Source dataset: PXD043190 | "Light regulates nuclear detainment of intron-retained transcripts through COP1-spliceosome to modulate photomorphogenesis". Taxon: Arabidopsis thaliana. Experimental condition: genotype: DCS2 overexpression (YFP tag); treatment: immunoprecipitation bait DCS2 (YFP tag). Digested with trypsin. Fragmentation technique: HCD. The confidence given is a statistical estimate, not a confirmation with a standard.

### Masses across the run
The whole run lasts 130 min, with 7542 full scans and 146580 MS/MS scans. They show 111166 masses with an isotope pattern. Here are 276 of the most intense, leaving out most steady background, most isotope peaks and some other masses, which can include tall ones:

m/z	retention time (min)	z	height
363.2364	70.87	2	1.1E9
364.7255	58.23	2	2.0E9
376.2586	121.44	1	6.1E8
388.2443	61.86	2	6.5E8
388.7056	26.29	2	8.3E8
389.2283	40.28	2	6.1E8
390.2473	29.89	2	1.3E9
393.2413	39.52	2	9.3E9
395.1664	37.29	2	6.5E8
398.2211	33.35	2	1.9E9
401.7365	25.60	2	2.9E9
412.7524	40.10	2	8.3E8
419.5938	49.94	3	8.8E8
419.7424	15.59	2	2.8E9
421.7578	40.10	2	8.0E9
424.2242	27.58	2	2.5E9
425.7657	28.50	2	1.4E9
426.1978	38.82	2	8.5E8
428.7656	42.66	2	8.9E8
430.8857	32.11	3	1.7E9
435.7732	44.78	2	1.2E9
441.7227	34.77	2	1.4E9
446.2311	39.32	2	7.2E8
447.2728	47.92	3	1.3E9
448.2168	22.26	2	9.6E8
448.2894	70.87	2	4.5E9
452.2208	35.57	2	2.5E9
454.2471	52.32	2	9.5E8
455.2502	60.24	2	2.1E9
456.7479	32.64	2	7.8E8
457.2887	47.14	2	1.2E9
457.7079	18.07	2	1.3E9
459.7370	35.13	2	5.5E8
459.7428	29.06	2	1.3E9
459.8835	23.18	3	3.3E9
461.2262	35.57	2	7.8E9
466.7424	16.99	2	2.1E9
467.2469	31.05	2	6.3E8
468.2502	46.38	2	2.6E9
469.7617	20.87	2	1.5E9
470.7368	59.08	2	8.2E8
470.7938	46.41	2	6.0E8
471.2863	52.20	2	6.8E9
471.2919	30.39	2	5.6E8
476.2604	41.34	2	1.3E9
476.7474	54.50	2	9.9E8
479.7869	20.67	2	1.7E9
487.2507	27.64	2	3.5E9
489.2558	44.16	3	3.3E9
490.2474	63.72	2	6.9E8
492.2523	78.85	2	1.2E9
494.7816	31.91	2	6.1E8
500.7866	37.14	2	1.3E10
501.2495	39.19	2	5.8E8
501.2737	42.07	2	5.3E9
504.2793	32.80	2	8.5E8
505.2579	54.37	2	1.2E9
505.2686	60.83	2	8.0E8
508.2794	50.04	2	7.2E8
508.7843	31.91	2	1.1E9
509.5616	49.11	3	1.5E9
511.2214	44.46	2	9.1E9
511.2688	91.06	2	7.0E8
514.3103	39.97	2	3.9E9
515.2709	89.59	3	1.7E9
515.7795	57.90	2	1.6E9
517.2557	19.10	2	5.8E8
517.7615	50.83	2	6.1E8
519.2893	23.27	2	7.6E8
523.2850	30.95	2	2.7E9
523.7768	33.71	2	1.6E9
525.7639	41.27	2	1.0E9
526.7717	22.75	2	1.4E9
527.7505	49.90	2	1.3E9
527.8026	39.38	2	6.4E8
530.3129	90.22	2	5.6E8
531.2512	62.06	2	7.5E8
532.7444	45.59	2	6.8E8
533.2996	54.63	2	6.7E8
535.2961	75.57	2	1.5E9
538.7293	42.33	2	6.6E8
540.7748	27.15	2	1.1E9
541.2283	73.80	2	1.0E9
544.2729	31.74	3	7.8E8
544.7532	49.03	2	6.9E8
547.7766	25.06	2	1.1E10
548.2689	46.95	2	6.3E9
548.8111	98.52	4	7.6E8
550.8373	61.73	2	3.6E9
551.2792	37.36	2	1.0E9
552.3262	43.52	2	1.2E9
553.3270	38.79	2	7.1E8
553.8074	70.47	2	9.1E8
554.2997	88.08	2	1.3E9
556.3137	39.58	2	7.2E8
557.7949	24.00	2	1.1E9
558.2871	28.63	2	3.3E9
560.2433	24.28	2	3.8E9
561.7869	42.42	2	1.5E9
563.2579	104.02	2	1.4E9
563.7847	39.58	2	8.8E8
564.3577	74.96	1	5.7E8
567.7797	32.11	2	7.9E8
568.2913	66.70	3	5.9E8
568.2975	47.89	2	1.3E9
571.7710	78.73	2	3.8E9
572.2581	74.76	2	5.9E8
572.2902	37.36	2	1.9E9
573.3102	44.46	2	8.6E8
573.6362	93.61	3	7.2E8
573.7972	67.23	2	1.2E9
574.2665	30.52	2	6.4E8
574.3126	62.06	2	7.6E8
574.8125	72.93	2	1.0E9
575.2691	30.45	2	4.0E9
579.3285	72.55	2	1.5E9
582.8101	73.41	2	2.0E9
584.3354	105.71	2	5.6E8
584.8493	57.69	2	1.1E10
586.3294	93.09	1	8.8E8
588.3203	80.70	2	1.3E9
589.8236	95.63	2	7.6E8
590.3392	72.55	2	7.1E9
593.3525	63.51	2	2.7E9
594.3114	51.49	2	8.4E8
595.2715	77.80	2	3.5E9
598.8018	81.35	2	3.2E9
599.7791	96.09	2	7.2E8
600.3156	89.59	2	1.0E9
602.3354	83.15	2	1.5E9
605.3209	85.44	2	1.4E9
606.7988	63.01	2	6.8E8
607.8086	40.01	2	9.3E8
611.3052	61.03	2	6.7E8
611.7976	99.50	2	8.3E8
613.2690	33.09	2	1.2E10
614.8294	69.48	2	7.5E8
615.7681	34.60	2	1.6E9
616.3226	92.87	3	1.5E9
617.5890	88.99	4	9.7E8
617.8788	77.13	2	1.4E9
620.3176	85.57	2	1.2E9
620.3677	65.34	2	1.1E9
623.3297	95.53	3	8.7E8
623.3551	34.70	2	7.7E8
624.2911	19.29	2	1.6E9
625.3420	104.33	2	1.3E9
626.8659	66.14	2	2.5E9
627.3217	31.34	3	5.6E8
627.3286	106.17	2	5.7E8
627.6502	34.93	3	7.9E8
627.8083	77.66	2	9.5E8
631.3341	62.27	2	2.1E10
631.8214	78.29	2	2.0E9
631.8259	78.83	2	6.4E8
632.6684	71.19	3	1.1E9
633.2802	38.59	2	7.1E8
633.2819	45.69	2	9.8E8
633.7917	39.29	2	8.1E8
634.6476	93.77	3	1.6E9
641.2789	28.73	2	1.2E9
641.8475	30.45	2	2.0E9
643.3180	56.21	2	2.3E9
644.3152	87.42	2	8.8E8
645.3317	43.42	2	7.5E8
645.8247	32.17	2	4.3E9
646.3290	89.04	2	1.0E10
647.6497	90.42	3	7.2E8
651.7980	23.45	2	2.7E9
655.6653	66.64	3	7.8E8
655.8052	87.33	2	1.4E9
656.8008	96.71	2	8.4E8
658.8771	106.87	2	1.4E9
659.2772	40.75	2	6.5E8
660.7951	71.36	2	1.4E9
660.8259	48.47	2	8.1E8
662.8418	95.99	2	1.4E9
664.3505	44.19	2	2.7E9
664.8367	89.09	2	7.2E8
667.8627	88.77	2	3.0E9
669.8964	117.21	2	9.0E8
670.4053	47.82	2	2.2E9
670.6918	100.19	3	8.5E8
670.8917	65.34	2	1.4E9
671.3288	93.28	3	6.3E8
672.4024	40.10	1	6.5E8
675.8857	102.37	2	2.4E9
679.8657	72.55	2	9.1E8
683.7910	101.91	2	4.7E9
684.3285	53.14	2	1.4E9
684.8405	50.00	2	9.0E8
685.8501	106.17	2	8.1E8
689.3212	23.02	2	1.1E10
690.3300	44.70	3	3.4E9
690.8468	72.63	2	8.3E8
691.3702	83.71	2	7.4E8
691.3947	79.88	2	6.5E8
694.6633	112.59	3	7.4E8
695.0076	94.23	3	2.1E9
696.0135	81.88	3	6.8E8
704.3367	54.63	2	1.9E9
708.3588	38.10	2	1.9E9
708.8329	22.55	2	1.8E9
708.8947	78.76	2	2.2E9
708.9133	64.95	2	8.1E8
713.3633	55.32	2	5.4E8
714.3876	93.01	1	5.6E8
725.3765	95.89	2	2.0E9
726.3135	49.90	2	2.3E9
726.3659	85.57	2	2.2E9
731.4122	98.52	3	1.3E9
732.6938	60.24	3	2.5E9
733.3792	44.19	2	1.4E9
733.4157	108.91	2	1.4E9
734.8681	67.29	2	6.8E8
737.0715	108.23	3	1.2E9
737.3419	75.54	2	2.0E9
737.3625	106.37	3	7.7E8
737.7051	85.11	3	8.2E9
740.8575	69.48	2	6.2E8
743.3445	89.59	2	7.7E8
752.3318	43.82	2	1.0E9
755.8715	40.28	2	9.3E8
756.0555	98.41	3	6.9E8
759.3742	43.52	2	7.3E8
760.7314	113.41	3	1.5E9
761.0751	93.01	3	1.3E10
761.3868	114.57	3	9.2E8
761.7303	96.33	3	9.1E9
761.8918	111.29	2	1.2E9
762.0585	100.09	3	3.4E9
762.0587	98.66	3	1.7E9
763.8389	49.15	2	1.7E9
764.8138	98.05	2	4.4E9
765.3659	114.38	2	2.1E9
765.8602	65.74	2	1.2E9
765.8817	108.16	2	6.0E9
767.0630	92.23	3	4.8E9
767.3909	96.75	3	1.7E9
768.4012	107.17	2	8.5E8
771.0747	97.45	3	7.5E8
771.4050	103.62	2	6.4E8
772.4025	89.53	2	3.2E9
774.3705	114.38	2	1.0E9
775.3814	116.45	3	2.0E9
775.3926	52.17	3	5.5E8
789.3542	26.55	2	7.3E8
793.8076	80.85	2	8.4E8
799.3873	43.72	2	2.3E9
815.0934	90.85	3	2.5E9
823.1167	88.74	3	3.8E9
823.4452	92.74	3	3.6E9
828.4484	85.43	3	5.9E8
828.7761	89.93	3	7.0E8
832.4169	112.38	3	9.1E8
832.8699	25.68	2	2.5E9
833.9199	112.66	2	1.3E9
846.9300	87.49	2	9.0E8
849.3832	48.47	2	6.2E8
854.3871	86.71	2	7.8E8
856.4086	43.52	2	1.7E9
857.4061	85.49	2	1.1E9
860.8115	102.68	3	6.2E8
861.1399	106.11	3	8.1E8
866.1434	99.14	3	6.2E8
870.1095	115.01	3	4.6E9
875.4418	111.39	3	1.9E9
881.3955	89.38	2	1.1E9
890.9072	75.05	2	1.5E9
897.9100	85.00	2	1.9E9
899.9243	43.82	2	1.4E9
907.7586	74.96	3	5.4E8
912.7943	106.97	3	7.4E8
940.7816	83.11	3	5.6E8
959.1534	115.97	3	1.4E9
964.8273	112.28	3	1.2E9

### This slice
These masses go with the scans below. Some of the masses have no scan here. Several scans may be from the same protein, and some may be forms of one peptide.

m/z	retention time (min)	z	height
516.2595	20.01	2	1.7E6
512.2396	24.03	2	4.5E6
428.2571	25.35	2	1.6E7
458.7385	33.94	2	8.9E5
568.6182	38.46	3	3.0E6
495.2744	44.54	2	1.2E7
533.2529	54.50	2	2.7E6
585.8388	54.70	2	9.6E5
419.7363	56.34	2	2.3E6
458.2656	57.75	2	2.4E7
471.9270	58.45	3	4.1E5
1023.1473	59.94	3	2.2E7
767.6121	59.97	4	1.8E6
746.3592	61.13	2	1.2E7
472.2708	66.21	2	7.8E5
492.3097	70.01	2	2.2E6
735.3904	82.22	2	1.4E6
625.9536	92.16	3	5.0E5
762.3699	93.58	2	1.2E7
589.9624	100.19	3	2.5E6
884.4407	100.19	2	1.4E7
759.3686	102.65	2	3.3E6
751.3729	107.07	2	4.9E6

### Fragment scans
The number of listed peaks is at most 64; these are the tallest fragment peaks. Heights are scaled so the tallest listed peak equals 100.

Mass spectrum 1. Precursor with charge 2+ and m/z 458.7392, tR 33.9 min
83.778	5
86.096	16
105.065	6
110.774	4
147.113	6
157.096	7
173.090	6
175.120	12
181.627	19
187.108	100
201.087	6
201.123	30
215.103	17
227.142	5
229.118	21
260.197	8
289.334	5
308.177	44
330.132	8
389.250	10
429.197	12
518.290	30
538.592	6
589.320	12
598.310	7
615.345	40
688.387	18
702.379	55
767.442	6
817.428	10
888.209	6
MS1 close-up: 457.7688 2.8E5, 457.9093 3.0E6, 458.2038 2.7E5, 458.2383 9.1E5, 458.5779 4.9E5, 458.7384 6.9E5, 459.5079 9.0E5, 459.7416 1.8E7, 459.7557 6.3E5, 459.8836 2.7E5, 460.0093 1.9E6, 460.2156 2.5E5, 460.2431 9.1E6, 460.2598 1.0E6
ID: DVSPETLR (confidence 90%)
Protein: Senescence/dehydration-associated protein At3g51250 (At3g51250, Q9SD22)
Peak identities: 86.096: Imm-L/I | 175.120: y1 | 187.108: a2 | 215.103: b2 | 308.177: y5(2+) | 389.250: y3 | 518.290: y4 | 615.345: y5 | 702.379: y6

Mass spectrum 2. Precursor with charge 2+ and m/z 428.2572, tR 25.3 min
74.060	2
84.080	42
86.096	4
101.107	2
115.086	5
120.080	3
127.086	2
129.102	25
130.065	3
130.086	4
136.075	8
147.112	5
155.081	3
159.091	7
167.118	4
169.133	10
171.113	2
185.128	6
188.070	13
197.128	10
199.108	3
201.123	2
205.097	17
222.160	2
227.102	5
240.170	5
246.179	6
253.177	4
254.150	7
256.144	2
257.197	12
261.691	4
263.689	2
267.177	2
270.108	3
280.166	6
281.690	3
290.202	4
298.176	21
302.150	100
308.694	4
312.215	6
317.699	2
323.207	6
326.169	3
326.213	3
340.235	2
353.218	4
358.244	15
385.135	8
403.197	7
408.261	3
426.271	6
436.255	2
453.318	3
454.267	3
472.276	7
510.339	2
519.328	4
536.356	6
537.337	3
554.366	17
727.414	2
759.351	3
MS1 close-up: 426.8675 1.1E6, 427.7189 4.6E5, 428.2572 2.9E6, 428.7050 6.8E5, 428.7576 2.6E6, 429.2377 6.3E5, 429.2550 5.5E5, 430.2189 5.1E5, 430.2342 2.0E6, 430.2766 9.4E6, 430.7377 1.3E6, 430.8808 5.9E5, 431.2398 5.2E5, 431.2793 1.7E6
ID: KKPVTPW (confidence 98%)
Protein: Large ribosomal subunit protein uL2cz/uL2cy (rpl2-A, P56791)
Peak identities: 74.060: Imm-T | 84.080: Imm-K-17 | 101.107: a1 | 159.091: Imm-W | 205.097: y1 | 240.170: b2-17 | 257.197: b2 | 280.166: PVT-18 internal | 298.176: PVT internal | 302.150: y2 | 317.699: b6-17(2+) | 326.213: b6(2+) | 403.197: y3 | 426.271: KPVT internal | 453.318: b4 | 536.356: b5-18 | 537.337: b5-17 | 554.366: b5 | 727.414: y6

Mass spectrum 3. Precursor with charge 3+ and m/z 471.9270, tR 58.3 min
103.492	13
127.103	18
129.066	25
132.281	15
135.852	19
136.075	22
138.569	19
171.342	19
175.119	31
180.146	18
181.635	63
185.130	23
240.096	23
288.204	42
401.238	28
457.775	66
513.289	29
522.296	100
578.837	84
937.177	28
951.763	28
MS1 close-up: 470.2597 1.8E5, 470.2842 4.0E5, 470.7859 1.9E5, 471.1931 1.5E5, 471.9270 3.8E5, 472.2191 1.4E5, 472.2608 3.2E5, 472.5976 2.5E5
ID: EQLELVREEIR (confidence 99%)
Protein: non-specific serine/threonine protein kinase (At5g08160, A0A178UQ32)
Peak identities: 175.119: y1 | 240.096: b2-18 | 288.204: y2 | 457.775: y7(2+) | 513.289: y8-18(2+) | 522.296: y8(2+) | 578.837: y9(2+)

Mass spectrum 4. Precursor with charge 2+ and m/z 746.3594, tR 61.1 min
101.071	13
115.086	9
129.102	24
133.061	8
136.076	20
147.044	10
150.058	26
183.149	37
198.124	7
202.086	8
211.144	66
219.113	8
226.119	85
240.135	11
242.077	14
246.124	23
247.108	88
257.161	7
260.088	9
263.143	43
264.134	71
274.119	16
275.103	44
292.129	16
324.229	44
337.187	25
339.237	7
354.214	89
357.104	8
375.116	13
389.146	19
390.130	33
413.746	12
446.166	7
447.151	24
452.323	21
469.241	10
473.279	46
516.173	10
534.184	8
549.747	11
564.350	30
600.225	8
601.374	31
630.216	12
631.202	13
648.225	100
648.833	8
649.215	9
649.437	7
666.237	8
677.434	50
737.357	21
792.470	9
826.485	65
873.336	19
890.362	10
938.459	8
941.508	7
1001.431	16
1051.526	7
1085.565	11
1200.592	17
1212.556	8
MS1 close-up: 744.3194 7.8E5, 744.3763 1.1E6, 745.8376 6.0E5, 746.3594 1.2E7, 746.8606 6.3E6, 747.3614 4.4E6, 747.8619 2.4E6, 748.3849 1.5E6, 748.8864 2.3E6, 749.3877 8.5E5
ID: QYDGSDPQKPLLM (confidence 99%)
Protein: Membrane steroid-binding protein 1 (MSBP1, Q9XFM6)
Peak identities: 101.071: a1 | 136.076: Imm-Y | 150.058: y1 | 183.149: PL-28 internal | 198.124: PQ-28 internal | 211.144: PL internal | 226.119: PQ internal | 242.077: DGS-18 internal | 257.161: QK internal | 260.088: DGS internal | 263.143: y2 | 264.134: a2 | 274.119: b2-18 | 275.103: b2-17 | 292.129: b2 | 324.229: PLL internal | 339.237: KPL internal | 354.214: PQK internal | 375.116: DGSD internal | 389.146: b3-18 | 390.130: b3-17 | 413.746: y7(2+) | 446.166: b4-18 | 447.151: b4-17 | 452.323: KPLL internal | 469.241: DPQK internal | 473.279: y4 | 534.184: b5-17 | 549.747: b10-18(2+) | 564.350: PQKPL internal | 601.374: y5 | 648.225: b6-18 | 649.215: b6-17 | 666.237: b6 | 677.434: PQKPLL internal | 737.357: parent-18(2+) | 826.485: y7 | 873.336: b8-18 | 941.508: y8 | 1001.431: b9-18 | 1085.565: y10 | 1200.592: y11 | 1212.556: b11-17

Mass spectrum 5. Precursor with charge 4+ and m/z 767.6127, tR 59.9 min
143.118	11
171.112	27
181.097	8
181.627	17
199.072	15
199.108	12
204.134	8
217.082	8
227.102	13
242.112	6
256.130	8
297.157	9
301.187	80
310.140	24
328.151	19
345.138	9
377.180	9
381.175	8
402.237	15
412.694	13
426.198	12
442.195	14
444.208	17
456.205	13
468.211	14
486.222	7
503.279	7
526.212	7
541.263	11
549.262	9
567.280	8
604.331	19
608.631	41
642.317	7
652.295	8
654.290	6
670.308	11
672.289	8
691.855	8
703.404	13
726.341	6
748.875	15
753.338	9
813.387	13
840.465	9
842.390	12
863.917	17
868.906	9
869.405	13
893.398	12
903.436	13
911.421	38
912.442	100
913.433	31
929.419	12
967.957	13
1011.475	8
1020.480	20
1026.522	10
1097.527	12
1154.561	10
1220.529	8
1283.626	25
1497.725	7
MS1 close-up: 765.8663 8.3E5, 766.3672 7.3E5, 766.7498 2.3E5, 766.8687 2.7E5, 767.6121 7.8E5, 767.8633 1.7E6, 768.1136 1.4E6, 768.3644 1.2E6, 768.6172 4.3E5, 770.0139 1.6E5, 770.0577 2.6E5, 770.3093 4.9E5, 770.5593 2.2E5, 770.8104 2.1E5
ID: VAGSEPETASVSEPTENVEQDAHVTTTPGK (confidence 99%)
Protein: Membrane steroid-binding protein 1 (MSBP1, Q9XFM6)
Peak identities: 143.118: a2 | 171.112: b2 | 181.097: PT-18 internal | 199.072: SE-18 internal | 199.108: PT internal | 204.134: y2 | 217.082: SE internal | 227.102: EP internal | 256.130: TPG internal | 297.157: b4-18 | 301.187: y3 | 310.140: PET-18 internal | 328.151: PET internal | 345.138: TEN internal | 402.237: y4 | 426.198: b5-18 | 442.195: PTEN internal | 444.208: b5 | 486.222: PETAS internal | 503.279: y5 | 541.263: b6 | 604.331: y6 | 608.631: y17(3+) | 642.317: y12(2+) | 652.295: b7-18 | 670.308: b7 | 691.855: y13(2+) | 703.404: y7 | 748.875: y14(2+) | 753.338: b8-18 | 813.387: y15(2+) | 840.465: y8 | 842.390: b9 | 863.917: y16(2+) | 903.436: y17-18(2+) | 911.421: b10-18 | 912.442: y17(2+) | 929.419: b10 | 967.957: y18-18(2+) | 1011.475: y19-18(2+) | 1020.480: y19(2+) | 1026.522: y10 | 1097.527: b12-18 | 1283.626: y12

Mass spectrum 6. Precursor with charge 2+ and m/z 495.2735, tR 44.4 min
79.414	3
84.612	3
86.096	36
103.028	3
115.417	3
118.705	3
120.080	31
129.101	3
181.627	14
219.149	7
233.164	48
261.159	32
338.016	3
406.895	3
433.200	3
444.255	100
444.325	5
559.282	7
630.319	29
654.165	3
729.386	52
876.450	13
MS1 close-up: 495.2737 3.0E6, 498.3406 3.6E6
ID: IFVADPATR (confidence 99%)
Protein: Serine/threonine-protein kinase SRK2I (SRK2I, Q39193) (or a close relative)
Peak identities: 86.096: Imm-L/I | 120.080: Imm-F | 233.164: a2 | 261.159: b2 | 444.255: y4 | 559.282: y5 | 630.319: y6 | 729.386: y7 | 876.450: y8

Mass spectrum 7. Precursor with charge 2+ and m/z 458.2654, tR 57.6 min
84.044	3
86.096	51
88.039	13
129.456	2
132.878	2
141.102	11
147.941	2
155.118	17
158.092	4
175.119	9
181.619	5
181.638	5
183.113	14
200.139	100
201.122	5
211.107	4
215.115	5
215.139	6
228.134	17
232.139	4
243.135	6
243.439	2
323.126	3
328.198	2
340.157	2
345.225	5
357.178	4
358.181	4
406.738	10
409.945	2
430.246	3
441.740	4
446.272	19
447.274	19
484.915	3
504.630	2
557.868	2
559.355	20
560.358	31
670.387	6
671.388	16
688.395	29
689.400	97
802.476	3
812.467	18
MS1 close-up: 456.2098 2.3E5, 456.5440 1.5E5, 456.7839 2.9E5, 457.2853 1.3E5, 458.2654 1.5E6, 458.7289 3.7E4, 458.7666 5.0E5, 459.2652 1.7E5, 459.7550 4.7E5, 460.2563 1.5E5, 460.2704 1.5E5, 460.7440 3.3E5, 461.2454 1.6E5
ID: NIEITLGR (confidence 99%)
Protein: Large ribosomal subunit protein uL2cz/uL2cy (rpl2-A, P56791)
Peak identities: 84.044: Imm-E-18 | 86.096: Imm-L/I | 158.092: y1-17 | 175.119: y1 | 200.139: a2 | 211.107: b2-17 | 215.115: y2-17 | 215.139: IT internal | 228.134: b2 | 232.139: y2 | 243.135: IE internal | 328.198: y3-17 | 345.225: y3 | 357.178: b3 | 446.272: y4 | 559.355: y5 | 670.387: y6-18 | 688.395: y6

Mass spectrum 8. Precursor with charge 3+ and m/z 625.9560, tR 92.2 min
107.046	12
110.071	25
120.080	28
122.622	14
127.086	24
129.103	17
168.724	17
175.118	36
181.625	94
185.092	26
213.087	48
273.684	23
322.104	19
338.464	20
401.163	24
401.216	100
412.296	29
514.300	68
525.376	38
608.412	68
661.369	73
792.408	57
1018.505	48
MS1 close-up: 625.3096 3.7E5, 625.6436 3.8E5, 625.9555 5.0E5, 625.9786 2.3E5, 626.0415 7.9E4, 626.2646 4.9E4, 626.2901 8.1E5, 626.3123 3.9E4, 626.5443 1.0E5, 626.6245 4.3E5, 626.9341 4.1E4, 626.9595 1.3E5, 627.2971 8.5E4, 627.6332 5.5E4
ID: DPDTWKDPEMFLPER (confidence 99%)
Protein: Cytochrome P450 71B26 (CYP71B26, Q9LTL0)
Peak identities: 120.080: Imm-F | 175.118: y1 | 185.092: a2 | 213.087: b2 | 401.216: y3 | 514.300: y4 | 661.369: y5 | 792.408: y6 | 1018.505: y8

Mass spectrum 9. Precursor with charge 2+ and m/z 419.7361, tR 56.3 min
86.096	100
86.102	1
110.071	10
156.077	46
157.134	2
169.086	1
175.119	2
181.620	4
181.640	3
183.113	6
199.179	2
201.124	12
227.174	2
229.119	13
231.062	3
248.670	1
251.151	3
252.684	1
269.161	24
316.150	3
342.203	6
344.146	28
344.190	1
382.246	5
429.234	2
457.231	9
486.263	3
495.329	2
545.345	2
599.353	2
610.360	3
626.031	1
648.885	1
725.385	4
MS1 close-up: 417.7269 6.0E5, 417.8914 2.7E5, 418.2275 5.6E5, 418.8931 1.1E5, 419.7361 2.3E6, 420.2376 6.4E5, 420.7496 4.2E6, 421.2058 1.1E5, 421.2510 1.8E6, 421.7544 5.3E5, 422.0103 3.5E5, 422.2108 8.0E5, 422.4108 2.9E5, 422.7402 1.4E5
ID: IDDIIIH (confidence 99%)
Protein: non-specific serine/threonine protein kinase (At5g08160, A0A178UQ32)
Peak identities: 86.096: Imm-L/I | 110.071: Imm-H | 156.077: y1 | 199.179: II-28 internal | 201.124: a2 | 227.174: II internal | 229.119: b2 | 231.062: DD internal | 251.151: y2-18 | 269.161: y2 | 316.150: a3 | 342.203: DII internal | 344.146: b3 | 382.246: y3 | 429.234: a4 | 457.231: b4 | 495.329: y4 | 610.360: y5 | 725.385: y6

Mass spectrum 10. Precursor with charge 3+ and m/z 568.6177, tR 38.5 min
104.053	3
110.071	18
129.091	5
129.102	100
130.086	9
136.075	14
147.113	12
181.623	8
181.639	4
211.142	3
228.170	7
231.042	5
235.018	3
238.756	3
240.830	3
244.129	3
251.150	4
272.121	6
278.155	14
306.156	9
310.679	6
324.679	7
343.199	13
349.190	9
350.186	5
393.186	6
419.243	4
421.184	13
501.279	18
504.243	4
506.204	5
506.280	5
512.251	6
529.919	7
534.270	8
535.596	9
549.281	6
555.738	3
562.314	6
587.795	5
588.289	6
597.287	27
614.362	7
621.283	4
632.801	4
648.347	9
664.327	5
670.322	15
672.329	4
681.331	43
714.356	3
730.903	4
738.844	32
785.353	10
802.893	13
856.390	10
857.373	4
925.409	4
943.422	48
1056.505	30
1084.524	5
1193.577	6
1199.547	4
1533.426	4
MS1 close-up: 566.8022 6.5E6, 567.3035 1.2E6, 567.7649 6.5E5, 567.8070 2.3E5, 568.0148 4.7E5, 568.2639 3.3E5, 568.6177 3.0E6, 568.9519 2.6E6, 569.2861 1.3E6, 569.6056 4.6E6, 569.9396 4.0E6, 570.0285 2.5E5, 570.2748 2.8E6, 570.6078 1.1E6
ID: VKDPAHLSADGTYAMK (confidence 99%)
Protein: non-specific serine/threonine protein kinase (At5g08160, A0A178UQ32)
Peak identities: 104.053: Imm-M | 110.071: Imm-H | 129.102: y1-18 | 130.086: y1-17 | 136.075: Imm-Y | 147.113: y1 | 211.142: b2-17 | 228.170: b2 | 244.129: KD internal | 251.150: HL internal | 278.155: y2 | 306.156: PAH internal | 324.679: b6(2+) | 343.199: b3 | 349.190: y3 | 393.186: y7(2+) | 419.243: PAHL internal | 421.184: DPAH internal | 512.251: y4 | 535.596: y15(3+) | 587.795: b12-18(2+) | 588.289: b12-17(2+) | 597.287: y11(2+) | 632.801: y12(2+) | 648.347: b6 | 670.322: y6 | 672.329: y13-18(2+) | 681.331: y13(2+) | 738.844: y14(2+) | 785.353: y7 | 802.893: y15(2+) | 856.390: y8 | 925.409: y9-18 | 943.422: y9 | 1056.505: y10 | 1193.577: y11

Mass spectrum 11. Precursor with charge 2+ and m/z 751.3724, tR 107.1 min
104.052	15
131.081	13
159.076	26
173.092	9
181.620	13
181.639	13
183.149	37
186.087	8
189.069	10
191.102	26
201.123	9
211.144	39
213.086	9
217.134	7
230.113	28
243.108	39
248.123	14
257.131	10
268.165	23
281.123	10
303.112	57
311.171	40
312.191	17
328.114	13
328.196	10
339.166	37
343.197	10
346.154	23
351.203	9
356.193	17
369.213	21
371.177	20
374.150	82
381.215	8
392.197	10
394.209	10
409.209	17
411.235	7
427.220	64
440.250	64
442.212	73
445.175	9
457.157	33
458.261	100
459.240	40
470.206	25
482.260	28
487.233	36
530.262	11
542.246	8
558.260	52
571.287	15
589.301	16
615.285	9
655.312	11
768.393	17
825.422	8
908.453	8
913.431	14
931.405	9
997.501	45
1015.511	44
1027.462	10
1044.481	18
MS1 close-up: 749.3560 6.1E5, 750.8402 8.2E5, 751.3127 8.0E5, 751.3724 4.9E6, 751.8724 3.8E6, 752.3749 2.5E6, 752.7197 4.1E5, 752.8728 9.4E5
ID: MGNALPLTDMPLGTA (confidence 99%)
Protein: Large ribosomal subunit protein uL2cz/uL2cy (rpl2-A, P56791)
Peak identities: 104.052: Imm-M | 131.081: GT-28 internal | 159.076: GT internal | 173.092: y2-18 | 183.149: LP-28 internal | 186.087: NA internal | 189.069: b2 | 191.102: y2 | 211.144: LP internal | 230.113: y3-18 | 243.108: GNA internal | 248.123: y3 | 268.165: PLG internal | 303.112: b3 | 312.191: PLT internal | 343.197: y4-18 | 346.154: a4 | 356.193: GNAL internal | 369.213: PLGT internal | 374.150: b4 | 427.220: PLTD internal | 440.250: y5-18 | 445.175: TDMP internal | 458.261: y5 | 459.240: a5 | 470.206: b5-17 | 487.233: b5 | 558.260: PLTDM internal | 571.287: y6-18 | 589.301: y6 | 655.312: PLTDMP internal | 997.501: y10-18 | 1015.511: y10 | 1027.462: b10-17 | 1044.481: b10

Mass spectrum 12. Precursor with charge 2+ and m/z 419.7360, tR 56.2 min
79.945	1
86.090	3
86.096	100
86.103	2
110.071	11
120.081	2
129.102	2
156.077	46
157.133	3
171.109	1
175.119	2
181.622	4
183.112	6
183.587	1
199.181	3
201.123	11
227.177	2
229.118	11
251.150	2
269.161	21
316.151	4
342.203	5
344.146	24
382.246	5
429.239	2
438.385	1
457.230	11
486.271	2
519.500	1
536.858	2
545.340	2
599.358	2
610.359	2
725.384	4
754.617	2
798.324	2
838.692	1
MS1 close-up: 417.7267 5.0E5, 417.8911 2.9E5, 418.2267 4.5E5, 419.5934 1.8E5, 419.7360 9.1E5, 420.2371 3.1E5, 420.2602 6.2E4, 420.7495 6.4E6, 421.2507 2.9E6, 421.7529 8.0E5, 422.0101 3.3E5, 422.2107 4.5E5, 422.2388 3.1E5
The same precursor as scan 9 and at about the same time. Recurring here: scan 9's b2, b3, b4, y1, y2, y3, y5 and y6.
ID: IDDIIIH (confidence 99%)
Protein: non-specific serine/threonine protein kinase (At5g08160, A0A178UQ32)
Peak identities: 86.096: Imm-L/I | 110.071: Imm-H | 156.077: y1 | 199.181: II-28 internal | 201.123: a2 | 227.177: II internal | 229.118: b2 | 251.150: y2-18 | 269.161: y2 | 316.151: a3 | 342.203: DII internal | 344.146: b3 | 382.246: y3 | 457.230: b4 | 610.359: y5 | 725.384: y6

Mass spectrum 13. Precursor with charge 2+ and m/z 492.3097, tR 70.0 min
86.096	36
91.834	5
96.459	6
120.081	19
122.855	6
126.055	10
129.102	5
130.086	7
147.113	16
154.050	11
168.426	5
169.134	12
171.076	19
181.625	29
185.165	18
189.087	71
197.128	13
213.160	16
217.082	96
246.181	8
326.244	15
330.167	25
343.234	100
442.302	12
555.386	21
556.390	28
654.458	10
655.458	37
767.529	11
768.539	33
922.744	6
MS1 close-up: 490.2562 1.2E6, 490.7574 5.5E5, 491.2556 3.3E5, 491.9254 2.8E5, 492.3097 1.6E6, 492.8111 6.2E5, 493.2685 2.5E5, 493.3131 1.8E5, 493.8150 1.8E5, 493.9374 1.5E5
ID: SELVLVPVK (confidence 99%)
Protein: Cytochrome P450 71B26 (CYP71B26, Q9LTL0)
Peak identities: 86.096: Imm-L/I | 129.102: y1-18 | 130.086: y1-17 | 147.113: y1 | 169.134: VP-28 internal | 185.165: LV-28 internal | 189.087: a2 | 197.128: VP internal | 213.160: LV internal | 217.082: b2 | 246.181: y2 | 326.244: LVL internal | 330.167: b3 | 343.234: y3 | 442.302: y4 | 555.386: y5 | 654.458: y6

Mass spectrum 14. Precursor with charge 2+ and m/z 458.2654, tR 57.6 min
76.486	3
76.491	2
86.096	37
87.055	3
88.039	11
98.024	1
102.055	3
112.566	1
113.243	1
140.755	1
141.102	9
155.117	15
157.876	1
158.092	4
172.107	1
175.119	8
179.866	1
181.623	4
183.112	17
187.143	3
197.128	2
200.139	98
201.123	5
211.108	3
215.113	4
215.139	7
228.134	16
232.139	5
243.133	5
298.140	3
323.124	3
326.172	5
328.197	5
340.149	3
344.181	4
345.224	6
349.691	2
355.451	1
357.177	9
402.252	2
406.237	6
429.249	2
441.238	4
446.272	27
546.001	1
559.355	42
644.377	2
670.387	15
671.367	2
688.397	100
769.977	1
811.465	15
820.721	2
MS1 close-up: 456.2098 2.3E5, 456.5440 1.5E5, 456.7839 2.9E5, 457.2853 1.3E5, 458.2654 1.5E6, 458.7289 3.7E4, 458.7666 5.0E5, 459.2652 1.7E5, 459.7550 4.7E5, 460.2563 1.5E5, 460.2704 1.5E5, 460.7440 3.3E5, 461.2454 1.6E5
The same precursor as scan 7 and at about the same time. Shared peaks include that scan's b2, b3, y1, y2, y3, y4, y5 and y6.
ID: NIEITLGR (confidence 99%)
Protein: Large ribosomal subunit protein uL2cz/uL2cy (rpl2-A, P56791)
Peak identities: 86.096: Imm-L/I | 87.055: a1 | 102.055: Imm-E | 158.092: y1-17 | 175.119: y1 | 187.143: IT-28 internal | 197.128: IT-18 internal | 200.139: a2 | 211.108: b2-17 | 215.113: y2-17 | 215.139: IT internal | 228.134: b2 | 232.139: y2 | 243.133: IE internal | 326.172: EIT-18 internal | 328.197: y3-17 | 340.149: b3-17 | 344.181: EIT internal | 345.224: y3 | 357.177: b3 | 429.249: y4-17 | 446.272: y4 | 559.355: y5 | 670.387: y6-18 | 671.367: y6-17 | 688.397: y6

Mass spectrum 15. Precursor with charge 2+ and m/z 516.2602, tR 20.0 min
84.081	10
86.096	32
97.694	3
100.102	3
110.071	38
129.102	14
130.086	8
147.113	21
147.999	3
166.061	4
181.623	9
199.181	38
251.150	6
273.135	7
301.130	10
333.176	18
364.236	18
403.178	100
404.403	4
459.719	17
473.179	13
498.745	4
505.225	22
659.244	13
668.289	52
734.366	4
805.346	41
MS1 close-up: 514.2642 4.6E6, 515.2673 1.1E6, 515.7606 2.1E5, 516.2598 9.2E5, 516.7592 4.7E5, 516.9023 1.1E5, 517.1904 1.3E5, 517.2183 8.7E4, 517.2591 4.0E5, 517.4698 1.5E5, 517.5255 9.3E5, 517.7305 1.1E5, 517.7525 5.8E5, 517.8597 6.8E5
ID: LIHYGDGEK (confidence 99%)
Protein: Large ribosomal subunit protein uL2cz/uL2cy (rpl2-A, P56791)
Peak identities: 84.081: Imm-K-17 | 86.096: Imm-L/I | 110.071: Imm-H | 129.102: y1-18 | 130.086: y1-17 | 147.113: y1 | 199.181: a2 | 251.150: IH internal | 273.135: HY-28 internal | 301.130: HY internal | 333.176: y3 | 364.236: b3 | 403.178: y7(2+) | 459.719: y8(2+) | 473.179: HYGD internal | 505.225: y5 | 668.289: y6 | 805.346: y7

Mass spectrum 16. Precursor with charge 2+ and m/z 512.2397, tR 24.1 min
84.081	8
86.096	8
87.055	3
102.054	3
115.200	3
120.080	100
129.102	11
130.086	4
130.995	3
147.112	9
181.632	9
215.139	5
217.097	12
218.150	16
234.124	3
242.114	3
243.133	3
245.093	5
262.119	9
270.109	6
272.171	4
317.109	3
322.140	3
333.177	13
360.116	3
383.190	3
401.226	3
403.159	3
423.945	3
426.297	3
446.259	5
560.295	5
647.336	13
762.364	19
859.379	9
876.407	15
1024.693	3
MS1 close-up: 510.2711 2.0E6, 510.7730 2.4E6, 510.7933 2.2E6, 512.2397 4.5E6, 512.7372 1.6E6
ID: FNDSNIDAK (confidence 99%)
Protein: Cytochrome P450 71B26 (CYP71B26, Q9LTL0)
Peak identities: 84.081: Imm-K-17 | 86.096: Imm-L/I | 87.055: Imm-N | 120.080: Imm-F | 129.102: y1-18 | 130.086: y1-17 | 147.112: y1 | 218.150: y2 | 234.124: a2 | 245.093: b2-17 | 262.119: b2 | 317.109: NDS internal | 333.177: y3 | 360.116: b3-17 | 446.259: y4 | 647.336: y6 | 762.364: y7 | 859.379: y8-17 | 876.407: y8

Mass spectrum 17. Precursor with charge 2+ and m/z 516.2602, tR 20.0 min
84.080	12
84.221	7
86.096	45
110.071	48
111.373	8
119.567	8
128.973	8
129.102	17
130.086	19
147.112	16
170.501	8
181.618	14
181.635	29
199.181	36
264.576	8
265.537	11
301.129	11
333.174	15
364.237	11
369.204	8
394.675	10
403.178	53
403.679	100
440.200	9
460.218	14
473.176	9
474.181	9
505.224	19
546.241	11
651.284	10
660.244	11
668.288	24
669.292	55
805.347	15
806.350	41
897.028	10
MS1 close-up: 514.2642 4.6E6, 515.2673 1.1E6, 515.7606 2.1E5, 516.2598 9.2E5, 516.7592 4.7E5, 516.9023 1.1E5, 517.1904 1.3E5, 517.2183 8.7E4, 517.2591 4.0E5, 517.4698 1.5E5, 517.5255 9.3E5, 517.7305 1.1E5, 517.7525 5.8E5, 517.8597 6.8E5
Same precursor as scan 15 and at about the same time. Shared peaks include that scan's b3, y1, y3, y5, y6, y7 and y7(2+).
ID: LIHYGDGEK (confidence 99%)
Protein: Large ribosomal subunit protein uL2cz/uL2cy (rpl2-A, P56791)
Peak identities: 84.080: Imm-K-17 | 86.096: Imm-L/I | 110.071: Imm-H | 129.102: y1-18 | 130.086: y1-17 | 147.112: y1 | 199.181: a2 | 301.129: HY internal | 333.174: y3 | 364.237: b3 | 403.178: y7(2+) | 473.176: HYGD internal | 505.224: y5 | 668.288: y6 | 805.347: y7

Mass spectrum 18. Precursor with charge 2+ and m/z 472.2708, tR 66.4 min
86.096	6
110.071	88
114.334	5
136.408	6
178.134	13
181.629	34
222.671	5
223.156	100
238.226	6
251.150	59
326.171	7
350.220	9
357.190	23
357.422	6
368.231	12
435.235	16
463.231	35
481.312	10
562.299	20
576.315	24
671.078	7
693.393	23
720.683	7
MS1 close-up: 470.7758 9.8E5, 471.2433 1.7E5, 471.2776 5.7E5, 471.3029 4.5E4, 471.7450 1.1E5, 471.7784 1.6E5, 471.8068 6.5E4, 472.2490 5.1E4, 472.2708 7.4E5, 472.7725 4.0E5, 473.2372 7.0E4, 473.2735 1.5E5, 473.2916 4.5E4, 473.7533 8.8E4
ID: HIPDLHVL (confidence 95%)
Protein: Formate dehydrogenase, chloroplastic/mitochondrial (FDH1, Q9S7E4)
Peak identities: 86.096: Imm-L/I | 110.071: Imm-H | 223.156: a2 | 251.150: b2 | 326.171: IPD internal | 350.220: y3-18 | 357.190: b6(2+) | 368.231: y3 | 435.235: a4 | 463.231: b4 | 481.312: y4 | 562.299: PDLHV internal | 576.315: b5 | 693.393: y6

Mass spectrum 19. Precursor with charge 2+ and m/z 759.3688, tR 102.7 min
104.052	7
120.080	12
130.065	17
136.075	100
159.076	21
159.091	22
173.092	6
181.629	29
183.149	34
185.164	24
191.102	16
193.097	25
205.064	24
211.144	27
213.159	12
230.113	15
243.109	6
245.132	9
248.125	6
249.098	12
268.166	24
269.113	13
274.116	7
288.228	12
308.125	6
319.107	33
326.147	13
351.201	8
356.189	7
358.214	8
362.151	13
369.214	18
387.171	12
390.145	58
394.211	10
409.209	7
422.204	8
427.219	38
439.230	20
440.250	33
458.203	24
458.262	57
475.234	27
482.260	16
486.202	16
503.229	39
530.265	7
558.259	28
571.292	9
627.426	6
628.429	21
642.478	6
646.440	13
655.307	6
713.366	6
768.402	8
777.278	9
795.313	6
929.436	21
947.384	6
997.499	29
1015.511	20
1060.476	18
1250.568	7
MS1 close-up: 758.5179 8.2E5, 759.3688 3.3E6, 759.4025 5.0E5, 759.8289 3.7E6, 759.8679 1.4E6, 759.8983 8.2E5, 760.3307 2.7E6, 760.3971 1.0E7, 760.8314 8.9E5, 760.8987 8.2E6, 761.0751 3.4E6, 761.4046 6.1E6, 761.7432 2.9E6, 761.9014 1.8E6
Compared with scan 11, this peptide measures about 15.99 Da heavier. Recurring here: that scan's y2, y3, y5 and y10. Moved by the same mass: that scan's b2 to 205.064, b3 to 319.107, b4 to 390.145, b5 to 503.229, b10 to 1060.476.
ID: M[Oxidation]GNALPLTDMPLGTA (confidence 99%)
Protein: Large ribosomal subunit protein uL2cz/uL2cy (rpl2-A, P56791)
Peak identities: 104.052: Imm-M | 173.092: y2-18 | 191.102: y2 | 205.064: b2 | 230.113: y3-18 | 243.109: GNA internal | 248.125: y3 | 268.166: PLG internal | 319.107: b3 | 326.147: b4-64 | 362.151: a4 | 369.214: PLGT internal | 390.145: b4 | 427.219: PLTD internal | 439.230: b5-64 | 440.250: y5-18 | 458.262: y5 | 475.234: a5 | 486.202: b5-17 | 503.229: b5 | 558.259: PLTDM internal | 571.292: y6-18 | 713.366: b7 | 929.436: b9 | 997.499: y10-18 | 1015.511: y10 | 1060.476: b10

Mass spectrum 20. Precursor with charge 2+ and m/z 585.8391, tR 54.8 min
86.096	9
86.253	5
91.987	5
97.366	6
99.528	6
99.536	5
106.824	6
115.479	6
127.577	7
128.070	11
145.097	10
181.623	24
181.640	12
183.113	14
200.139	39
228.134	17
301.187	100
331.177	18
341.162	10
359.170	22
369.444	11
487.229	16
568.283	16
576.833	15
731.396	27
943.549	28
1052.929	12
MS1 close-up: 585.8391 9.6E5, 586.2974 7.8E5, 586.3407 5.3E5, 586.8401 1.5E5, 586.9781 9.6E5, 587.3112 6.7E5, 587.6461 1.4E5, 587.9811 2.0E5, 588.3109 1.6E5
ID: QVLVTDTIPGK (confidence 55%); something else (confidence 45%)
Protein: Probable sucrose-phosphatase 3b (SPP3B, Q93XN8), if the peptide is right
Peak identities: 86.096: Imm-L/I | 200.139: a2 | 228.134: b2 | 301.187: y3 | 576.833: parent-18(2+) | 731.396: y7 | 943.549: y9

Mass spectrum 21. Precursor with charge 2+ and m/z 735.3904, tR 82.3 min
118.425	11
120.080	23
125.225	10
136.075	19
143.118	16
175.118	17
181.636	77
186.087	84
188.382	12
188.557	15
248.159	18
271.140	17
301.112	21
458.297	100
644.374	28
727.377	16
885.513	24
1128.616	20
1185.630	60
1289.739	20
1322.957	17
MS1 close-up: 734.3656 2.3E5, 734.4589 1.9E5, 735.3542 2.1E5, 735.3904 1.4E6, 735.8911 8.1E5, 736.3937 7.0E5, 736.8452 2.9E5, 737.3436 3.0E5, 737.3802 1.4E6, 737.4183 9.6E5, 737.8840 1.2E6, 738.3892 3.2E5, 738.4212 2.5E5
ID: ANVGNEIQWPLTK (confidence 99%)
Protein: Senescence/dehydration-associated protein At3g51250 (At3g51250, Q9SD22)
Peak identities: 186.087: b2 | 248.159: y2 | 271.140: NVG internal | 301.112: GNE internal | 458.297: y4 | 644.374: y5 | 885.513: y7 | 1128.616: y9 | 1185.630: y10

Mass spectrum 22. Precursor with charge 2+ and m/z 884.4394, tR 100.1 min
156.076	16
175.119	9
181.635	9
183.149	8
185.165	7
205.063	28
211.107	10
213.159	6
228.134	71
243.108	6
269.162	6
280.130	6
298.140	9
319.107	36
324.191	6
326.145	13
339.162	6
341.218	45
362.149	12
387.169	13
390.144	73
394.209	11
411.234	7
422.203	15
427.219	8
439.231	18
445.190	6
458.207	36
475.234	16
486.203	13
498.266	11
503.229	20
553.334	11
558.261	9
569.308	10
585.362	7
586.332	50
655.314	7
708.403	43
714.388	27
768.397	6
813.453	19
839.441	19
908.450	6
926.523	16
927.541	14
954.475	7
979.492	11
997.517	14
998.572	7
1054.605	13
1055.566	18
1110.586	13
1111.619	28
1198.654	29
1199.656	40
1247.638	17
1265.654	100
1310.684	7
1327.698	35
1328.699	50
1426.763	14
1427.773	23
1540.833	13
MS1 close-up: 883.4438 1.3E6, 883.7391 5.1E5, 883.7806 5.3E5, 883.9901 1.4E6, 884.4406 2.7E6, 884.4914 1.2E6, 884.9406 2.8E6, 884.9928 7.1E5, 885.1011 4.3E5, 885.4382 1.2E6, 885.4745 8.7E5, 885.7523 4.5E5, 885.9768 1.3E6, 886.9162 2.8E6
Relative to scan 19, the neutral mass is about 250.14 Da heavier. Recurring here: that scan's b2, b3, b4 and b5. Moved by the same mass: that scan's y3 to 498.266 (y5 here), y5 to 708.403 (y7 here), y10 to 1265.654 (y12 here).
ID: M[Oxidation]GNALPLTDMPLGTAIH (confidence 99%)
Protein: Large ribosomal subunit protein uL2cz/uL2cy (rpl2-A, P56791)
Peak identities: 156.076: y1 | 205.063: b2 | 243.108: GNA internal | 269.162: y2 | 319.107: b3 | 326.145: b4-64 | 362.149: a4 | 390.144: b4 | 427.219: PLTD internal | 439.231: b5-64 | 475.234: a5 | 486.203: b5-17 | 498.266: y5 | 503.229: b5 | 553.334: PLGTAI internal | 558.261: PLTDM internal | 655.314: PLTDMP internal | 708.403: y7 | 839.441: y8 | 954.475: y9 | 1247.638: y12-18 | 1265.654: y12

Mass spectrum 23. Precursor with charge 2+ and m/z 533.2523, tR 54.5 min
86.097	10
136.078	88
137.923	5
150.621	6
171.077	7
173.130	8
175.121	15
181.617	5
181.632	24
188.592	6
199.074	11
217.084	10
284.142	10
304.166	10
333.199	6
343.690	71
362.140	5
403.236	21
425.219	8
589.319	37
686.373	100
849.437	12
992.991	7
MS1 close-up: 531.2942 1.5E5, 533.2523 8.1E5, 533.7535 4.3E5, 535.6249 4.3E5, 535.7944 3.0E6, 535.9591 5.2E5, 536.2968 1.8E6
ID: ESYPWVER (confidence 99%)
Protein: Protein HOTHEAD (HTH, Q9S746)
Peak identities: 136.078: Imm-Y | 175.121: y1 | 199.074: b2-18 | 217.084: b2 | 284.142: PW internal | 304.166: y2 | 343.690: y5(2+) | 362.140: b3-18 | 403.236: y3 | 425.219: y6(2+) | 589.319: y4 | 686.373: y5 | 849.437: y6

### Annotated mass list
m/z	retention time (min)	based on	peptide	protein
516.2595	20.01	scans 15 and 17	LIHYGDGEK	rpl2-A
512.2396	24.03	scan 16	FNDSNIDAK	CYP71B26
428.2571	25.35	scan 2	KKPVTPW	rpl2-A
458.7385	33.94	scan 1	DVSPETLR	At3g51250
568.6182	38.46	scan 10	VKDPAHLSADGTYAMK	non-specific serine/threonine protein kinase (A0A178UQ32)
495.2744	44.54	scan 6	IFVADPATR	SRK2I (or a close relative)
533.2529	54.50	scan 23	ESYPWVER	HTH
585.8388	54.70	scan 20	QVLVTDTIPGK (uncertain)	SPP3B, if the peptide is right
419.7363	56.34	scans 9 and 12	IDDIIIH	non-specific serine/threonine protein kinase (A0A178UQ32)
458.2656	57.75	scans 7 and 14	NIEITLGR	rpl2-A
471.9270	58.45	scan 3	EQLELVREEIR	non-specific serine/threonine protein kinase (A0A178UQ32)
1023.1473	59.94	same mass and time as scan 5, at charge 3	VAGSEPETASVSEPTENVEQDAHVTTTPGK	MSBP1
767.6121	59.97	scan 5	VAGSEPETASVSEPTENVEQDAHVTTTPGK	MSBP1
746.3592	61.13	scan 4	QYDGSDPQKPLLM	MSBP1
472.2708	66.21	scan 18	HIPDLHVL	FDH1
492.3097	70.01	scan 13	SELVLVPVK	CYP71B26
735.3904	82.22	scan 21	ANVGNEIQWPLTK	At3g51250
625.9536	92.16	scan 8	DPDTWKDPEMFLPER	CYP71B26
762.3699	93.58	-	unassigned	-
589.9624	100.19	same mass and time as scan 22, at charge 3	M[Oxidation]GNALPLTDMPLGTAIH	rpl2-A
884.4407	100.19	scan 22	M[Oxidation]GNALPLTDMPLGTAIH	rpl2-A
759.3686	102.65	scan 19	M[Oxidation]GNALPLTDMPLGTA	rpl2-A
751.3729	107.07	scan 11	MGNALPLTDMPLGTA	rpl2-A

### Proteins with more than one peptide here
- Scans 1 and 21: 2 peptides of Senescence/dehydration-associated protein At3g51250 (At3g51250, Q9SD22). These scans cover residues 118-130 and 310-317 of its 463 residues.
- Scans 2, 7, 11, 14, 15, 17, 19 and 22: 5 peptides of Large ribosomal subunit protein uL2cz/uL2cy (rpl2-A, P56791). These scans cover residues 91-99, 124-148 and 242-248 of its 274 residues.
- Scans 3, 9, 10 and 12: 3 peptides of non-specific serine/threonine protein kinase (At5g08160, A0A178UQ32). These scans cover residues 65-80, 88-98 and 331-337 of its 347 residues.
- Scans 4 and 5: 2 peptides of Membrane steroid-binding protein 1 (MSBP1, Q9XFM6). These scans cover residues 82-94 and 172-201 of its 220 residues.
- Scans 8, 13 and 16: 3 peptides of Cytochrome P450 71B26 (CYP71B26, Q9LTL0). These scans cover residues 401-424 and 488-496 of its 500 residues.